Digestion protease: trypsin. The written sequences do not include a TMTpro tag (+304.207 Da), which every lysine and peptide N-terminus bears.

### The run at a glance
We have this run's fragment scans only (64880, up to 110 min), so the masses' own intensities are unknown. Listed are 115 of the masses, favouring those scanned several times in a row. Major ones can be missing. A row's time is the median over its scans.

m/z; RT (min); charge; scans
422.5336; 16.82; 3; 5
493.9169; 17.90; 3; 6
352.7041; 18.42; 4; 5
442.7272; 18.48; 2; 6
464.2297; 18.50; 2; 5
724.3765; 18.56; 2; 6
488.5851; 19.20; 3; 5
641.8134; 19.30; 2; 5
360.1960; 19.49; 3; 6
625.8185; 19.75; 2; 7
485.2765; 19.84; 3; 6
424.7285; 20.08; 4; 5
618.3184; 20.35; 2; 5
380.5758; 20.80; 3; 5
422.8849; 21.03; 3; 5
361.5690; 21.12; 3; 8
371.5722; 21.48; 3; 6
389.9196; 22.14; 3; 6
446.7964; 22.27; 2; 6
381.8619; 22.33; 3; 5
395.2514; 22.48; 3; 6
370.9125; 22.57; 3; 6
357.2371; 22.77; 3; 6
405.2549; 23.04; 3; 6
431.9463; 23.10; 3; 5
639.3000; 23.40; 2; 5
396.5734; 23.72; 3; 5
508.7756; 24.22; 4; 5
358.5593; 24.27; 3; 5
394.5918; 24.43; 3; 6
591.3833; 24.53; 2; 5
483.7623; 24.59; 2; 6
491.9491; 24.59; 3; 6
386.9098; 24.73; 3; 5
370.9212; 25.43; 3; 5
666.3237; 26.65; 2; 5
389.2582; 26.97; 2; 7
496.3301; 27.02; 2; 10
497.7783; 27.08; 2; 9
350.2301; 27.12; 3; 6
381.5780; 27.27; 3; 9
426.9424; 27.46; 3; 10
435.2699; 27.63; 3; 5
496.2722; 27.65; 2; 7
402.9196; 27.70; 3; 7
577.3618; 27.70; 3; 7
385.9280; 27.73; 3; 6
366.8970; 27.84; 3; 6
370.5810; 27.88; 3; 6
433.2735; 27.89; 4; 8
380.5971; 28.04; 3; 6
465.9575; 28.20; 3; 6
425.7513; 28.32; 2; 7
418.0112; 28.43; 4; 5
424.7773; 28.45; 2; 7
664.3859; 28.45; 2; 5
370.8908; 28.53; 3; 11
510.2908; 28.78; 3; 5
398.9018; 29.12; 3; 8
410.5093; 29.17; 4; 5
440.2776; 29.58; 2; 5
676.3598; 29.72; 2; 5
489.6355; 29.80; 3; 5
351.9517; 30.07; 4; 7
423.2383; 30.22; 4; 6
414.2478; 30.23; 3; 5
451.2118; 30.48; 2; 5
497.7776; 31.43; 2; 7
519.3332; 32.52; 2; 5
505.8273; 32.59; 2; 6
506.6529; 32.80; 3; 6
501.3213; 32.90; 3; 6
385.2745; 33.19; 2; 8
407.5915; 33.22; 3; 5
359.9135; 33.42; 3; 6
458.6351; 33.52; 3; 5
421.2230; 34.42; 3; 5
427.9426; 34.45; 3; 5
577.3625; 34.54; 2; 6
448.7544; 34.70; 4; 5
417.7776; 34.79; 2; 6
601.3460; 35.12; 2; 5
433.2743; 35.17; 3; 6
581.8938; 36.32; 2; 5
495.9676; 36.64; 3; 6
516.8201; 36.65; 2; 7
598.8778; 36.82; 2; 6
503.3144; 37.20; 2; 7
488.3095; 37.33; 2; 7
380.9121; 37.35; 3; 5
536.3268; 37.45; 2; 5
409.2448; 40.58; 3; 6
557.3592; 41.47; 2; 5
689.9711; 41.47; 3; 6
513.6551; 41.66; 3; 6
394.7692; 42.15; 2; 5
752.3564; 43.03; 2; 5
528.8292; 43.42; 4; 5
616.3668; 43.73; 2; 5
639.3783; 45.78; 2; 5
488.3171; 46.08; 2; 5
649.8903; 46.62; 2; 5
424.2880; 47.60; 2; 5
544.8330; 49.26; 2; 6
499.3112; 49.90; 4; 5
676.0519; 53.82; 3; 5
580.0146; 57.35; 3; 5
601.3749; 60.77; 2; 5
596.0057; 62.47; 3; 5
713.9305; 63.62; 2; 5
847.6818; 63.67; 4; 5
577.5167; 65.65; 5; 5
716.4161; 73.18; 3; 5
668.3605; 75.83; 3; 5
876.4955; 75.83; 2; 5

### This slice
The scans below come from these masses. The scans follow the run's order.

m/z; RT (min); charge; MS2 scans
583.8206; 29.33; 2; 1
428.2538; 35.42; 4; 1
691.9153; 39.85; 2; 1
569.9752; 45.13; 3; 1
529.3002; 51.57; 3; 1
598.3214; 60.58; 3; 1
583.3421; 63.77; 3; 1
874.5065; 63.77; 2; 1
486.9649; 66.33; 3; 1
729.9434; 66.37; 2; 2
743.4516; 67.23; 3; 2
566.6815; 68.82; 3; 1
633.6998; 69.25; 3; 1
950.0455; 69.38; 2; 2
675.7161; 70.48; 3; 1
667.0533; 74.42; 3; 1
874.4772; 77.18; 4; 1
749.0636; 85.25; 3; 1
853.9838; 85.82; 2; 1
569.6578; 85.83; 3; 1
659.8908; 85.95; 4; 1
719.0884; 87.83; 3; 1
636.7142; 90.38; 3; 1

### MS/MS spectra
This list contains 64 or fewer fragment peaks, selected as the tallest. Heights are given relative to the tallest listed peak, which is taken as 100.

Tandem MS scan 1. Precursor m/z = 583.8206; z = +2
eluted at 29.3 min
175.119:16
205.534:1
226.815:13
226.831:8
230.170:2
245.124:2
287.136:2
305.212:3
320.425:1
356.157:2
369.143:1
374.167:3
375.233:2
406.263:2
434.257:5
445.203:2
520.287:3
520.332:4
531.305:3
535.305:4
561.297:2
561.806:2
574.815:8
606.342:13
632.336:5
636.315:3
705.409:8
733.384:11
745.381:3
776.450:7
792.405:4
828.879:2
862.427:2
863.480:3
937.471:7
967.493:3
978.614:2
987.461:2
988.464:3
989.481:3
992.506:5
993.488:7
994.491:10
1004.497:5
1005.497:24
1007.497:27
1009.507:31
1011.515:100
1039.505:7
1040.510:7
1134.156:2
Fragment annotation:
mz,ion
175.119,y1 +R
561.297,y5
632.336,y6 +A
733.384,y7 +T
434.257,b1 +E
535.305,b2 +T
606.342,b3 +A
705.409,b4 +V
776.450,b5 +A
863.480,b6 +S
287.136,y2-NH3
374.167,y3-NH3
445.203,y4-NH3
406.263,a1
574.815,p-H2O 2+
305.212,whole tag
Top hit: ETAVASER (prob. 99%)

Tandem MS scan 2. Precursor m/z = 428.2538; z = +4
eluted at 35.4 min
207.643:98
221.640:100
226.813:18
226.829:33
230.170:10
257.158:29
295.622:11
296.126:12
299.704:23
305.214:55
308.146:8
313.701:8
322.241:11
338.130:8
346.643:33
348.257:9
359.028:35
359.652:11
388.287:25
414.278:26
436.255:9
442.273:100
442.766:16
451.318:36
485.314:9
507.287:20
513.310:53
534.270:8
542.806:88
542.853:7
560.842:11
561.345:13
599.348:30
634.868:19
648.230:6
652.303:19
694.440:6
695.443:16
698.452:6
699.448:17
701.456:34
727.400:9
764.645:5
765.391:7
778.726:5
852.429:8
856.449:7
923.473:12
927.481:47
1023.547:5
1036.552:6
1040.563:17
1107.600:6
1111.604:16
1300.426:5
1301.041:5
Fragment annotation:
mz,ion
451.318,y1 +K
442.766,y4 2+ +YNR
507.287,y5 2+ +E
542.806,y6 2+ +A
599.348,y7 2+ +I
634.868,y8 2+ +A
442.273,b1 +H
221.640,b1 2+
513.310,b2 +A
257.158,b2 2+
313.701,b3 2+ +I
414.278,a1
485.314,a2
305.214,whole tag
Top hit: HAIAEYNRK (prob. 99%)

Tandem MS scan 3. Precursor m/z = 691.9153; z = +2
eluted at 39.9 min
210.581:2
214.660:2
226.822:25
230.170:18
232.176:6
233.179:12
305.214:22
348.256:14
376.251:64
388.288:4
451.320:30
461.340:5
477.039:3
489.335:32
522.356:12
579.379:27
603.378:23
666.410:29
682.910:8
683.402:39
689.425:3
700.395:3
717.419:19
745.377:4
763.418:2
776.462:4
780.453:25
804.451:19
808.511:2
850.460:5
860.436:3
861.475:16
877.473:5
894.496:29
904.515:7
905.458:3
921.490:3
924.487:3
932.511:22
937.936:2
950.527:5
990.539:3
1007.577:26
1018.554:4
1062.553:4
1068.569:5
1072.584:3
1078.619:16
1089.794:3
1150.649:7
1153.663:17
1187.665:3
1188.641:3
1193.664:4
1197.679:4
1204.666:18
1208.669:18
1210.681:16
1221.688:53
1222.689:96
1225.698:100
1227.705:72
Fragment annotation:
mz,ion
451.320,y1 +K
522.356,y2 +A
579.379,y3 +G
666.410,y4 +S
780.453,y5 +N
894.496,y6 +N
1007.577,y7 +L
376.251,b1 +A
489.335,b2 +L
603.378,b3 +N
717.419,b4 +N
804.451,b5 +S
861.475,b6 +G
932.511,b7 +A
877.473,y6-NH3
700.395,b4-NH3
348.256,a1
461.340,a2
689.425,a4
776.462,a5
904.515,a7
682.910,p-H2O 2+
683.402,p-NH3 2+
305.214,whole tag
Top hit: ALNNSGAK (prob. 99%)

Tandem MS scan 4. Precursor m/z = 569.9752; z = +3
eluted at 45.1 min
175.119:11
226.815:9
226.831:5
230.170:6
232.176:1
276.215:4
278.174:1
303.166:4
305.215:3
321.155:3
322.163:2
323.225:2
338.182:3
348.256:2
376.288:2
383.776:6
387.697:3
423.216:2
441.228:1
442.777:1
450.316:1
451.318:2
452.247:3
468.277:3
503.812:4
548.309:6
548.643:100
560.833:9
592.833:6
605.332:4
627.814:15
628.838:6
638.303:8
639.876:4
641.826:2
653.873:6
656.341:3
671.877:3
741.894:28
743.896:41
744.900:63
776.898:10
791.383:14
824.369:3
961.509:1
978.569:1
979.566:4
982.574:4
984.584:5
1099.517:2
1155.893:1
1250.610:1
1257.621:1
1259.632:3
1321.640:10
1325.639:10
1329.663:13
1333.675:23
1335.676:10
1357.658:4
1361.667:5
Fragment annotation:
mz,ion
175.119,y1 +R
338.182,y2 +Y
638.303,y4 +NW
824.369,y6 +GE
628.838,y7 2+ +K
452.247,b1 +M(+15.99)
442.777,b2 2+ +K
592.833,b5 2+ +GEN
321.155,y2-NH3
548.643,p-CH4SO 3+
305.215,whole tag
Top hit: M(+15.99)KGENWYR (prob. 90%)

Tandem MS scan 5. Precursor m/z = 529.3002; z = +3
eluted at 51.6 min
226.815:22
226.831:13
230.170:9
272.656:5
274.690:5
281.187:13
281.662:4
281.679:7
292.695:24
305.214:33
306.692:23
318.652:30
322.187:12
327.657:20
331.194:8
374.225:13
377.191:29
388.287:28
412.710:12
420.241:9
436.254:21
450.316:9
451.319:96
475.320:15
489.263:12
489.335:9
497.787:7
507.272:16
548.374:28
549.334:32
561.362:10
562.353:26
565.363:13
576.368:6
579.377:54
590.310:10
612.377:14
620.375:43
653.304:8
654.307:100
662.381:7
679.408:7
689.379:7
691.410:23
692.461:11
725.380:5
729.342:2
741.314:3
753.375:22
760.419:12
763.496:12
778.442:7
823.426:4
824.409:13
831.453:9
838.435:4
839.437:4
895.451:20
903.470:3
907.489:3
Fragment annotation:
mz,ion
451.319,y1 +K
565.363,y2 +N
679.408,y3 +N
436.254,b1 +M
549.334,b2 +L
620.375,b3 +A
691.410,b4 +A
778.442,b5 +S
907.489,b6 +E
662.381,y3-NH3
305.214,whole tag
Top hit: MLAASENNK (prob. 99%)
Apparently also in the isolation window: DSM(+15.99)VAALQK, 3+, precursor 529.64. Ions: b2 507.272, y2 579.377, b3 654.307, y3 692.461, b4 753.375, y4 763.496, b5 824.409, b6 895.451

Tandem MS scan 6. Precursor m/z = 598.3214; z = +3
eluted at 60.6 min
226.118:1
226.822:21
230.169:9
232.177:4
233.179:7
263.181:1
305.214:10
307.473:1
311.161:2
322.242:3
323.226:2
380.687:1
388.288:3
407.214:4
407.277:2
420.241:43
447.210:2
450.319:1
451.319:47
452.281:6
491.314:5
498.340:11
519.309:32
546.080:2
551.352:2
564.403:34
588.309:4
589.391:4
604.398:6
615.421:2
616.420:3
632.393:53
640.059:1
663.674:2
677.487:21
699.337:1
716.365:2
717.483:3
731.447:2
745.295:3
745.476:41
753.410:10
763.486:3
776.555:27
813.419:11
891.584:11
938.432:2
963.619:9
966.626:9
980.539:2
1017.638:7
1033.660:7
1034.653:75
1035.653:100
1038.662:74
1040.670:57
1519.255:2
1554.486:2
Fragment annotation:
mz,ion
588.309,y5
716.365,y6 +Q
813.419,y7 +P
407.214,y7 2+
452.281,b1 +F
551.352,b2 +V
753.410,b4 +SD
980.539,b6 +LN
699.337,y6-NH3
305.214,whole tag
Top hit: FVSDLNPQNTPTR (prob. 90%)

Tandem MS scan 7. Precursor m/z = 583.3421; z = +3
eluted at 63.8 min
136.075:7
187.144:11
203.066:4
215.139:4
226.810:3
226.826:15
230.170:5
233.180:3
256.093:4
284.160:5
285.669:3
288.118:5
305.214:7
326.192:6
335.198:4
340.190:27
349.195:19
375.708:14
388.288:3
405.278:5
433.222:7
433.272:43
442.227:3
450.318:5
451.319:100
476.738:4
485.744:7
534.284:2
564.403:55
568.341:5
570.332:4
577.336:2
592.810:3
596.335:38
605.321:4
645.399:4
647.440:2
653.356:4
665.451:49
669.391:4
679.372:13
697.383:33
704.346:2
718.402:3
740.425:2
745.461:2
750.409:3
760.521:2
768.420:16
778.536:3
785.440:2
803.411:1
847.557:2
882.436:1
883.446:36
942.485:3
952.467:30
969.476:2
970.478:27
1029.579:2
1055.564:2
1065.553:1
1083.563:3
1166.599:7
Fragment annotation:
mz,ion
451.319,y1 +K
564.403,y2 +L
665.451,y3 +T
778.536,y4 +L
433.272,b1 +Q
596.335,b2 +Y
697.383,b3 +T
768.420,b4 +A
883.446,b5 +D
970.478,b6 +S
1083.563,b7 +L
647.440,y3-H2O
760.521,y4-H2O
847.557,y5-H2O
679.372,b3-H2O
750.409,b4-H2O
952.467,b6-H2O
1065.553,b7-H2O
1166.599,b8-H2O
405.278,a1
568.341,a2
669.391,a3
740.425,a4
942.485,a6
1055.564,a7
577.336,p-H2O 3+
187.144,int. LT-CO
203.066,int. DS
215.139,int. LT
288.118,int. TAD
136.075,imm. Y
305.214,whole tag
Top hit: QYTADSLTLK (prob. 99%)
Apparently also in the isolation window: DNAIILVTHYQR, 3+, precursor 583.00. Ions: b2 534.284, b3 605.321, y5 704.346, b4 718.402, y6 803.411, y8 1029.579

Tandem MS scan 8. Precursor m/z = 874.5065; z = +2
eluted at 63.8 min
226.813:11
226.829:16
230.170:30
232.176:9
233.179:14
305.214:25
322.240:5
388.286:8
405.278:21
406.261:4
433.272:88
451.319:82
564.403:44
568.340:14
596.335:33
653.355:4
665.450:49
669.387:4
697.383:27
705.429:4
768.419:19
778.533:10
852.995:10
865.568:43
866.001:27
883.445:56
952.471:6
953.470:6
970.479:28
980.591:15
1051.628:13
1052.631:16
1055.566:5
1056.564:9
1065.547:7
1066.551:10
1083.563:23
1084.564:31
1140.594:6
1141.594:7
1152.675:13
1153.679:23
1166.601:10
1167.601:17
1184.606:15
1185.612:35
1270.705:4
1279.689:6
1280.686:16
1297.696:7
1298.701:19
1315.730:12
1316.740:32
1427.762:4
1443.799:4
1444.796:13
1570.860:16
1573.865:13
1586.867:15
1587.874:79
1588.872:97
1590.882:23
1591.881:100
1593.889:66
The same neutral mass as scan 7, at another charge and at about the same time. Recurring here: that scan's b4, b5, b6, b7, y1, y2, y3 and y4.
Fragment annotation:
mz,ion
451.319,y1 +K
564.403,y2 +L
665.450,y3 +T
778.533,y4 +L
865.568,y5 +S
980.591,y6 +D
1051.628,y7 +A
1152.675,y8 +T
1315.730,y9 +Y
433.272,b1 +Q
596.335,b2 +Y
697.383,b3 +T
768.419,b4 +A
883.445,b5 +D
970.479,b6 +S
1083.563,b7 +L
1184.606,b8 +T
1297.696,b9 +L
1298.701,y9-NH3
952.471,b6-H2O
1065.547,b7-H2O
1166.601,b8-H2O
1279.689,b9-H2O
405.278,a1
568.340,a2
669.387,a3
1055.566,a7
305.214,whole tag
953.470,b6-H2O 13C
1052.631,y7 13C
1084.564,b7 13C
Top hit: QYTADSLTLK (prob. 99%)

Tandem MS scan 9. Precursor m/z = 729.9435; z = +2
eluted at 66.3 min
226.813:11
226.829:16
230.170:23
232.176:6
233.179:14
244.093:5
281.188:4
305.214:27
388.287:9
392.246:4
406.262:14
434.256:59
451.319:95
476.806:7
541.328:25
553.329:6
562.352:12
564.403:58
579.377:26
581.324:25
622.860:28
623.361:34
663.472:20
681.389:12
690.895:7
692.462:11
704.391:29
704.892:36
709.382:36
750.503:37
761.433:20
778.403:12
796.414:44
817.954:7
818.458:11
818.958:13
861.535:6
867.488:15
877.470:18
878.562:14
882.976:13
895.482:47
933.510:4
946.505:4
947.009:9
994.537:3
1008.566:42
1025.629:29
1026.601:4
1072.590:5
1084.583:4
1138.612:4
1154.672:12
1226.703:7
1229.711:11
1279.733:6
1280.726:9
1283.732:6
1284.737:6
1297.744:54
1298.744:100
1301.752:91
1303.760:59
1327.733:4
Fragment annotation:
mz,ion
451.319,y1 +K
564.403,y2 +L
663.472,y3 +V
750.503,y4 +S
878.562,y5 +Q
1025.629,y6 +F
434.256,b1 +E
581.324,b2 +F
709.382,b3 +Q
796.414,b4 +S
895.482,b5 +V
1008.566,b6 +L
861.535,y5-NH3
778.403,b4-H2O
877.470,b5-H2O
406.262,a1
553.329,a2
681.389,a3
867.488,a5
305.214,whole tag
Top hit: EFQSVLK (prob. 99%)

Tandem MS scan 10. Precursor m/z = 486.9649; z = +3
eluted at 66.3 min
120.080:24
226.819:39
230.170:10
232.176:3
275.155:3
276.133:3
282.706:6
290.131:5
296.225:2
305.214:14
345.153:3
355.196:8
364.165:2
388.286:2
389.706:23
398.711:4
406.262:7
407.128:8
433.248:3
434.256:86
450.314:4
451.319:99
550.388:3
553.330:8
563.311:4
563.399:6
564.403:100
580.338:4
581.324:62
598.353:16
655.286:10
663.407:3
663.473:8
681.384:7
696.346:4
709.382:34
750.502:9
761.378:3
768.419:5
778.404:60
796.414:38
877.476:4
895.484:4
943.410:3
Same neutral mass as scan 9, in a different charge state and at about the same time. Shared peaks include scan 9's b2, b3, b4, b5, y1, y2, y3 and y4.
Fragment annotation:
mz,ion
451.319,y1 +K
564.403,y2 +L
282.706,y2 2+
663.473,y3 +V
750.502,y4 +S
434.256,b1 +E
581.324,b2 +F
709.382,b3 +Q
796.414,b4 +S
895.484,b5 +V
563.311,b2-H2O
778.404,b4-H2O
877.476,b5-H2O
406.262,a1
553.330,a2
681.384,a3
768.419,a4
276.133,int. FQ
120.080,imm. F
305.214,whole tag
Top hit: EFQSVLK (prob. 99%)

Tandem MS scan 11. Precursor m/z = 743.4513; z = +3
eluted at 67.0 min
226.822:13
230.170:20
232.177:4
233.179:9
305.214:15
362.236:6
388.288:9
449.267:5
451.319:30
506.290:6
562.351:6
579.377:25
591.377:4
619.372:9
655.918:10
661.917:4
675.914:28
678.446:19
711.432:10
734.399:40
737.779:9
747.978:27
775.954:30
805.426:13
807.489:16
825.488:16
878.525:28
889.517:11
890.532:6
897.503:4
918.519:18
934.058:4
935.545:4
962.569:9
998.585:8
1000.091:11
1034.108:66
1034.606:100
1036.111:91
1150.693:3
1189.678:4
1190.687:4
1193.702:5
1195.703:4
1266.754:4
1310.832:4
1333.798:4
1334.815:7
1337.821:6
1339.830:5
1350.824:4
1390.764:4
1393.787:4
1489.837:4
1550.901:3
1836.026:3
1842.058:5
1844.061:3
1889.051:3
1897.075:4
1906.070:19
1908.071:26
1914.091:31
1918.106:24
Fragment annotation:
mz,ion
451.319,y1 +K
579.377,y2 +Q
678.446,y3 +V
807.489,y4 +E
878.525,y5 +A
1310.832,y6 +K
655.918,y6 2+
747.978,y8 2+ +AL
934.058,y12 2+
362.236,b1 +G
449.267,b2 +S
506.290,b3 +G
619.372,b4 +I
734.399,b5 +D
918.519,b7 +AL
1350.824,b8 +K
675.914,b8 2+
711.432,b9 2+ +A
1550.901,b10 +E
775.954,b10 2+
825.488,b11 2+ +V
889.517,b12 2+ +Q
562.351,y2-NH3
1333.798,b8-NH3
591.377,a4
737.779,p-NH3 3+
305.214,whole tag
Top hit: GSGIDALKAEVQK (prob. 99%)

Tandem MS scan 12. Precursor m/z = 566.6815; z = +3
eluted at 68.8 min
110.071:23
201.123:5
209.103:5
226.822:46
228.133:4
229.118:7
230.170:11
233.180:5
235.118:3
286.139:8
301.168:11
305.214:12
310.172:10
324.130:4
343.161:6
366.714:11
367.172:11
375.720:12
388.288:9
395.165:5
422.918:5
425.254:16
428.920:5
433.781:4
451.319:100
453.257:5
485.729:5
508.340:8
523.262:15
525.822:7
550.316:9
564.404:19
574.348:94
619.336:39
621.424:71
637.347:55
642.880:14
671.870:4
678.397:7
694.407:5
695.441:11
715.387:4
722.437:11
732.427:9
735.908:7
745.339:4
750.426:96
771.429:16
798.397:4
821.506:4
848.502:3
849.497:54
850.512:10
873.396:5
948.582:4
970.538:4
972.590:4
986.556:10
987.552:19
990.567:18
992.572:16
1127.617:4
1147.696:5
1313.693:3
Fragment annotation:
mz,ion
451.319,y1 +K
564.404,y2 +L
621.424,y3 +G
550.316,b3 +GST
637.347,b4 +S
750.426,b5 +L
849.497,b6 +V
619.336,b4-H2O
732.427,b5-H2O
722.437,a5
821.506,a6
201.123,int. SL
229.118,int. VE
286.139,int. VEG
305.214,whole tag
Top hit: GSTSLVVEGLK (prob. 99%)

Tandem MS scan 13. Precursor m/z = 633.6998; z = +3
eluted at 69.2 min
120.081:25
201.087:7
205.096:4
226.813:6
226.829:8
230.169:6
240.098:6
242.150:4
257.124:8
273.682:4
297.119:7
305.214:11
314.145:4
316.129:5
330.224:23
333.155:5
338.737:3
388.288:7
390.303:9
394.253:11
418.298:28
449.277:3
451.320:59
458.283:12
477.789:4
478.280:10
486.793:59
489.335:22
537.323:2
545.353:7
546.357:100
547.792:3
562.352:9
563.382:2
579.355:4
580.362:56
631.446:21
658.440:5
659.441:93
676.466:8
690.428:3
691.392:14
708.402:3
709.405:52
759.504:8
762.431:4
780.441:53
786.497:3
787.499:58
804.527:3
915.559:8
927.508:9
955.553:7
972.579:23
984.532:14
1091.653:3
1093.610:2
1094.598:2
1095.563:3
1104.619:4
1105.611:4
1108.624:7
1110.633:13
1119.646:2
Fragment annotation:
mz,ion
451.320,y1 +K
580.362,y2 +E
709.405,y3 +E
780.441,y4 +A
927.508,y5 +F
984.532,y6 +G
418.298,b1 +I
489.335,b2 +A
546.357,b3 +G
659.441,b4 +L
787.499,b5 +Q
915.559,b6 +Q
972.579,b7 +G
1119.646,b8 +F
562.352,y2-H2O
691.392,y3-H2O
762.431,y4-H2O
1095.563,y7-NH3
547.792,y7-H2O 2+
955.553,b7-NH3
390.303,a1
631.446,a4
759.504,a5
1091.653,a8
201.087,int. AE
205.096,int. GF
242.150,int. LQ
257.124,int. QQ
314.145,int. QQG
333.155,int. QGF
120.081,imm. F
305.214,whole tag
Top hit: IAGLQQGFAEEK (prob. 99%)

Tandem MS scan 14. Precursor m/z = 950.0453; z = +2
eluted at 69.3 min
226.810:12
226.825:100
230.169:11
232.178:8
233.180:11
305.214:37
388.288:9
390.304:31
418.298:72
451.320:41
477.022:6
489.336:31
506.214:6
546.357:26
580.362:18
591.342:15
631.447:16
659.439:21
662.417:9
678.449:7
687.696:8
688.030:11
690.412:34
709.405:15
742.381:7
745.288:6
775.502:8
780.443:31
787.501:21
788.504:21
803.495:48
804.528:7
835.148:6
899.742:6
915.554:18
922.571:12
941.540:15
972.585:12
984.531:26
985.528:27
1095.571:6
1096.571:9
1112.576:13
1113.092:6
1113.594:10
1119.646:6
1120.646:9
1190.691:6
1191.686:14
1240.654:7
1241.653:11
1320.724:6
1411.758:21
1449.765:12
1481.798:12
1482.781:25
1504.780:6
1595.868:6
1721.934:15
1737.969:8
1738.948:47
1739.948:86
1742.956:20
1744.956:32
Same neutral mass as scan 13, at another charge and at about the same time. Recurring here: that scan's b6, b7, b8, y1, y2, y3, y4 and y6.
Fragment annotation:
mz,ion
451.320,y1 +K
580.362,y2 +E
709.405,y3 +E
780.443,y4 +A
984.531,y6 +GF
1240.654,y8 +QQ
1481.798,y11 +AGL
418.298,b1 +I
489.336,b2 +A
546.357,b3 +G
659.439,b4 +L
787.501,b5 +Q
915.554,b6 +Q
972.585,b7 +G
1119.646,b8 +F
1190.691,b9 +A
1095.571,y7-NH3
390.304,a1
631.447,a4
941.540,p-NH3 2+
305.214,whole tag
788.504,b5 13C
985.528,y6 13C
Top hit: IAGLQQGFAEEK (prob. 99%)

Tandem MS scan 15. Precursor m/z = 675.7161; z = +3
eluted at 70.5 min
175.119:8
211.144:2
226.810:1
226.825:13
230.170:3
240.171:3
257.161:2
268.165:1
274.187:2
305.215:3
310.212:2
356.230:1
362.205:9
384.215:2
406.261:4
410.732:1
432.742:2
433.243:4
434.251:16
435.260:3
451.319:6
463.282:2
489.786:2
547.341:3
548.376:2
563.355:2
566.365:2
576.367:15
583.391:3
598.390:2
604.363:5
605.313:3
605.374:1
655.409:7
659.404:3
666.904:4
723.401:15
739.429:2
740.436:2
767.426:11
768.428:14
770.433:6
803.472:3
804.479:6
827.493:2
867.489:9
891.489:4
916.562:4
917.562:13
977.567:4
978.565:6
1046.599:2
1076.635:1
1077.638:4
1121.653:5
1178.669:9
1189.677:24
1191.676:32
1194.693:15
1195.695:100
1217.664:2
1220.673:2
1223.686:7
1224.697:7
Fragment annotation:
mz,ion
451.319,y1 +K
598.390,y2 +F
655.409,y3 +G
770.433,y4 +N(+0.98)
867.489,y5 +P
434.251,y5 2+
406.261,b1 +T
463.282,b2 +G
576.367,b3 +L
723.401,b4 +M(+15.99)
891.489,b6 +PA
659.404,b4-CH4SO
827.493,b6-CH4SO
548.376,a3
305.215,whole tag
Top hit: TGLM(+15.99)PAPGLPN(+0.98)GFK (prob. 75%)

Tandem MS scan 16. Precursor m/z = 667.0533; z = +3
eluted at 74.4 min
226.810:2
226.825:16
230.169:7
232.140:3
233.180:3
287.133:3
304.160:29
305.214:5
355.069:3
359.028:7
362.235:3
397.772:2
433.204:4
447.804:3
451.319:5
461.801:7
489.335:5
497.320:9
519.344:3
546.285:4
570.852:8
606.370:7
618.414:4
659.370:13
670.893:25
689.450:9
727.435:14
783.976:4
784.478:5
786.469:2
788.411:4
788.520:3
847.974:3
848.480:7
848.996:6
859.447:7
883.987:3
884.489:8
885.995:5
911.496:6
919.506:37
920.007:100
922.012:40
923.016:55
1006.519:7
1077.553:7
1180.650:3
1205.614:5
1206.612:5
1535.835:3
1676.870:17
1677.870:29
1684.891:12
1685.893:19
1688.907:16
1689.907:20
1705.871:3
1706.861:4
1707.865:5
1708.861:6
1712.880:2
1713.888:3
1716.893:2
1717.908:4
Fragment annotation:
mz,ion
304.160,y2 +ER
433.204,y3 +E
546.285,y4 +L
659.370,y5 +L
788.411,y6 +E
859.447,y7 +A
1006.519,y8 +F
1077.553,y9 +A
1205.614,y10 +Q
362.235,b1 +G
397.772,b2 2+ +K
461.801,b3 2+ +Q
497.320,b4 2+ +A
570.852,b5 2+ +F
606.370,b6 2+ +A
670.893,b7 2+ +E
727.435,b8 2+ +L
783.976,b9 2+ +L
287.133,y2-NH3
305.214,whole tag
784.478,b9 2+ 13C
1206.612,y10 13C
Top hit: GKQAFAELLEER (prob. 99%)

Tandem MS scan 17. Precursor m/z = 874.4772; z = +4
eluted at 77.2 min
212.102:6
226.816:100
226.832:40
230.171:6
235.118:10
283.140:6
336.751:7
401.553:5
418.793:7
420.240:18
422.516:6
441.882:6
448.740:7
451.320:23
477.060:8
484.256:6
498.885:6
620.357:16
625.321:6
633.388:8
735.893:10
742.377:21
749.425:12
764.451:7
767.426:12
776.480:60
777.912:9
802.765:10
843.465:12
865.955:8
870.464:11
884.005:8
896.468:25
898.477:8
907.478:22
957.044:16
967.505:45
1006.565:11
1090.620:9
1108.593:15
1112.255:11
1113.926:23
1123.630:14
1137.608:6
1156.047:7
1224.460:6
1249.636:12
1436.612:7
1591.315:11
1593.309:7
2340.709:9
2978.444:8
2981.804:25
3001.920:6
Fragment annotation:
mz,ion
451.320,y1 +K
776.480,y4 +PEV
1090.620,y6 +WQ
957.044,y10 2+
1006.565,y11 2+ +V
1123.630,y13 2+ +PH
749.425,y13 3+
843.465,y16 3+ +PNA
420.240,b1 +D
620.357,b3 +IS
767.426,b4 +F
896.468,b5 +E
967.505,b6 +A
1249.636,b9 +PNA
742.377,b11 2+ +PH
283.140,int. APN
Top hit: DISFEAPNAPHVFQKDWQPEVK (prob. 99%)

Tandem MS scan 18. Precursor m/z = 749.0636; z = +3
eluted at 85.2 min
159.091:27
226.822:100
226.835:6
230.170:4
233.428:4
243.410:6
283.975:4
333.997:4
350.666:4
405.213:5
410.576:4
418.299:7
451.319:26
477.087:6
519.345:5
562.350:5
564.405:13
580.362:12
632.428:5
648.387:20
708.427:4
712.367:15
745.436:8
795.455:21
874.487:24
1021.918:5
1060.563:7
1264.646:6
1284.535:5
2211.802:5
Fragment annotation:
mz,ion
451.319,y1 +K
580.362,y2 +E
708.427,y3 +Q
795.455,y4 +S
418.299,b1 +L
519.345,b2 +T
648.387,b3 +Q(+0.98)
745.436,b4 +P
874.487,b5 +E
1060.563,b6 +W
1264.646,b8 +FG
562.350,y2-H2O
159.091,imm. W
Top hit: LTQ(+0.98)PEWFGWSQEK (prob. 99%)

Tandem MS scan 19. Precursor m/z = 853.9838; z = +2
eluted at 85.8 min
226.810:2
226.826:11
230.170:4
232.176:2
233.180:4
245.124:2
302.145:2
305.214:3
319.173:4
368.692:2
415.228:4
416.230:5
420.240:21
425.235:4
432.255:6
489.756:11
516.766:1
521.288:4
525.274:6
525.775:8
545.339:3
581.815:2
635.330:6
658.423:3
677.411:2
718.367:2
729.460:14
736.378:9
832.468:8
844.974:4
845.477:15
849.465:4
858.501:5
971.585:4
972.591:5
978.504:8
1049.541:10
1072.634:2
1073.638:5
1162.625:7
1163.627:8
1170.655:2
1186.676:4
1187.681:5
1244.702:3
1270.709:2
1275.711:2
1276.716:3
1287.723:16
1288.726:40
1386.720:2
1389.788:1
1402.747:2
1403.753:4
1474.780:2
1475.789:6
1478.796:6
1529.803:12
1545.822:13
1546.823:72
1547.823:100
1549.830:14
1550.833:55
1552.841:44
Fragment annotation:
mz,ion
319.173,y3 +GSR
432.255,y4 +L
545.339,y5 +I
658.423,y6 +L
729.460,y7 +A
858.501,y8 +E
971.585,y9 +I
1072.634,y10 +T
1186.676,y11 +N
1287.723,y12 +T
420.240,b1 +D
521.288,b2 +T
635.330,b3 +N
736.378,b4 +T
849.465,b5 +I
978.504,b6 +E
1049.541,b7 +A
1162.625,b8 +L
1275.711,b9 +I
245.124,y2-NH3
302.145,y3-NH3
415.228,y4-NH3
718.367,b4-H2O
844.974,p-H2O 2+
305.214,whole tag
972.591,y9 13C
1163.627,b8 13C
1187.681,y11 13C
Top hit: DTNTIEALILGSR (prob. 99%)

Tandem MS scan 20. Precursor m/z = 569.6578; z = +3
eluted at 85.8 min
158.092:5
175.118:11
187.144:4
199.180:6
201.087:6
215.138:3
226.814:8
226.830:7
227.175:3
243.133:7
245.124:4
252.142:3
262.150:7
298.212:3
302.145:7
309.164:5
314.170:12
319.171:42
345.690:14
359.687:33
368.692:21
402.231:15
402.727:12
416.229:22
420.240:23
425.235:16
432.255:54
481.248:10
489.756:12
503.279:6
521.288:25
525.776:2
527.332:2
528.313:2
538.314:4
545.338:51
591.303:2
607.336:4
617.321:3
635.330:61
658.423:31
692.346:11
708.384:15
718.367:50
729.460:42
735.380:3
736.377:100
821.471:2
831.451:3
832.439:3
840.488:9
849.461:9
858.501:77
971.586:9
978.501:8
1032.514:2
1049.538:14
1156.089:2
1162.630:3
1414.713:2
The same neutral mass as scan 19, in a different charge state and at about the same time. The peaks in common include that scan's b8, y3, y4, y5, y6, y7, y8 and y9.
Fragment annotation:
mz,ion
175.118,y1 +R
262.150,y2 +S
319.171,y3 +G
432.255,y4 +L
545.338,y5 +I
658.423,y6 +L
729.460,y7 +A
858.501,y8 +E
971.586,y9 +I
420.240,b1 +D
521.288,b2 +T
635.330,b3 +N
736.377,b4 +T
849.461,b5 +I
978.501,b6 +E
1049.538,b7 +A
1162.630,b8 +L
158.092,y1-NH3
245.124,y2-NH3
302.145,y3-NH3
527.332,y5-H2O
528.313,y5-NH3
840.488,y8-H2O
503.279,b2-H2O
617.321,b3-H2O
718.367,b4-H2O
831.451,b5-H2O
832.439,b5-NH3
1032.514,b7-NH3
607.336,a3
708.384,a4
821.471,a5
187.144,int. TI-CO
199.180,int. LI-CO
201.087,int. EA
215.138,int. TI
227.175,int. LI
243.133,int. IE
298.212,int. ALI
314.170,int. IEA
Top hit: DTNTIEALILGSR (prob. 99%)

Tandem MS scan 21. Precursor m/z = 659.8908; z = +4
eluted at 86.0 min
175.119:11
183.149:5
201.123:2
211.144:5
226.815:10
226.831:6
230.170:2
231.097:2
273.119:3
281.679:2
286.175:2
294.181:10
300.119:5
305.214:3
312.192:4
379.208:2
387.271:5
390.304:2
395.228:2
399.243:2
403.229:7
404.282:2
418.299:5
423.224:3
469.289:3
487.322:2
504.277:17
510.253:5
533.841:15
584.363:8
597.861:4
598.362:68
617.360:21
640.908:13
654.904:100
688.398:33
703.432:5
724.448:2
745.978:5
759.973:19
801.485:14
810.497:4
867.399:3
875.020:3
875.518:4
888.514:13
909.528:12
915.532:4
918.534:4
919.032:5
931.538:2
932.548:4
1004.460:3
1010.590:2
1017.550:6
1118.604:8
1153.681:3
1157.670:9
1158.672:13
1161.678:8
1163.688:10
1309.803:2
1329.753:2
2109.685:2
Fragment annotation:
mz,ion
175.119,y1 +R
403.229,y3 +ID
504.277,y4 +T
617.360,y5 +L
688.398,y6 +A
801.485,y7 +L
888.514,y8 +S
1017.550,y9 +E
1118.604,y10 +T
418.299,b1 +L
533.841,b4 2+ +SEK
598.362,b5 2+ +E
654.904,b6 2+ +L
703.432,b7 2+ +P
759.973,b8 2+ +L
810.497,b9 2+ +T
875.020,b10 2+ +E
918.534,b11 2+ +S
1010.590,b13 2+ +LA
273.119,y2-NH3
487.322,b2-H2O
909.528,b11-H2O 2+
390.304,a1
183.149,int. LP-CO
201.123,int. SL
211.144,int. LP
231.097,int. TE
286.175,int. ALT
294.181,int. PLT-H2O
312.192,int. PLT
305.214,whole tag
875.518,b10 2+ 13C
919.032,b11 2+ 13C
Top hit: LSEKELPLTESLALTIDR (prob. 99%)

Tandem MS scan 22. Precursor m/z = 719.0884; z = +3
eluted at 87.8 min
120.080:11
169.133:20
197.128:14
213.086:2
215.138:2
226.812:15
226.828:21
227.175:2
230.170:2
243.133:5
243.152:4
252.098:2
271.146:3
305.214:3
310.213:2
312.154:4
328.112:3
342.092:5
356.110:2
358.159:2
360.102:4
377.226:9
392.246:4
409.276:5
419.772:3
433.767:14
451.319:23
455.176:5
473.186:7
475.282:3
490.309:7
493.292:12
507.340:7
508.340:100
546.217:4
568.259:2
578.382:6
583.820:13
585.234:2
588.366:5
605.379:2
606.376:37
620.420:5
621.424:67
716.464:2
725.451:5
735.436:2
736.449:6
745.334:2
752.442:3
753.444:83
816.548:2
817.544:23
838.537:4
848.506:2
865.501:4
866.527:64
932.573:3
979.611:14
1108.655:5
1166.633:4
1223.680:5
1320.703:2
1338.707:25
Fragment annotation:
mz,ion
451.319,y1 +K
508.340,y2 +G
621.424,y3 +I
817.544,y5 +PV
409.276,y5 2+
932.573,y6 +D
392.246,b1 +S
493.292,b2 +T
606.376,b3 +I
753.444,b4 +F
866.527,b5 +L
979.611,b6 +L
1108.655,b7 +E
1223.680,b8 +D
1338.707,b9 +D
475.282,b2-H2O
588.366,b3-H2O
735.436,b4-H2O
1320.703,b9-H2O
578.382,a3
725.451,a4
838.537,a5
169.133,int. PV-CO
197.128,int. PV
213.086,int. DP
215.138,int. TI
227.175,int. LL
243.133,int. LE
310.213,int. PVI
312.154,int. DPV
328.112,int. DDP
342.092,int. EDD-H2O
358.159,int. LED
360.102,int. EDD
473.186,int. LEDD
120.080,imm. F
305.214,whole tag
Top hit: STIFLLEDDPVIGK (prob. 99%)

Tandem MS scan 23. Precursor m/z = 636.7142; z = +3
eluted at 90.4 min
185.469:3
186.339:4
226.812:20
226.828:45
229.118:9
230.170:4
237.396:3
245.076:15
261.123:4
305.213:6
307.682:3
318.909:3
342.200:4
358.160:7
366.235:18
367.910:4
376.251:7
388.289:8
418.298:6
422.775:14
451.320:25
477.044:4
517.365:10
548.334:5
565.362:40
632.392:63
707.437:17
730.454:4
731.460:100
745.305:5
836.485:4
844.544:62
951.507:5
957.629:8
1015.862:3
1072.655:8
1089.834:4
Fragment annotation:
mz,ion
451.320,y1 +K
565.362,y2 +N
707.437,y4 +AA
836.485,y5 +E
951.507,y6 +D
418.298,b1 +L
517.365,b2 +V
632.392,b3 +D
731.460,b4 +V
844.544,b5 +I
957.629,b6 +L
1072.655,b7 +D
548.334,y2-NH3
229.118,int. LD
245.076,int. DE
342.200,int. ILD
358.160,int. LDE
305.213,whole tag
Top hit: LVDVILDEAANK (prob. 99%)

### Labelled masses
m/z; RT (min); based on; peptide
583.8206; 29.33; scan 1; ETAVASER
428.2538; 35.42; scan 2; HAIAEYNRK
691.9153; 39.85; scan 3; ALNNSGAK
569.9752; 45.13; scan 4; M(+15.99)KGENWYR
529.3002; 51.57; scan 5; MLAASENNK
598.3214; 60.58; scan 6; FVSDLNPQNTPTR
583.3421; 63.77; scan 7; QYTADSLTLK
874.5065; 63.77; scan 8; QYTADSLTLK
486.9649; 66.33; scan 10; EFQSVLK
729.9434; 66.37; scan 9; EFQSVLK
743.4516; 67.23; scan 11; GSGIDALKAEVQK
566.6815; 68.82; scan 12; GSTSLVVEGLK
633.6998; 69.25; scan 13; IAGLQQGFAEEK
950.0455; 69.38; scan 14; IAGLQQGFAEEK
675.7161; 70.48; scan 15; TGLM(+15.99)PAPGLPN(+0.98)GFK (uncertain)
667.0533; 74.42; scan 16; GKQAFAELLEER
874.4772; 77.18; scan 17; DISFEAPNAPHVFQKDWQPEVK
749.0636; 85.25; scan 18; LTQ(+0.98)PEWFGWSQEK
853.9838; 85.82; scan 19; DTNTIEALILGSR
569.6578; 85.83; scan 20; DTNTIEALILGSR
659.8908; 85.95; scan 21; LSEKELPLTESLALTIDR
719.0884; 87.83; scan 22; STIFLLEDDPVIGK
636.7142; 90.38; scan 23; LVDVILDEAANK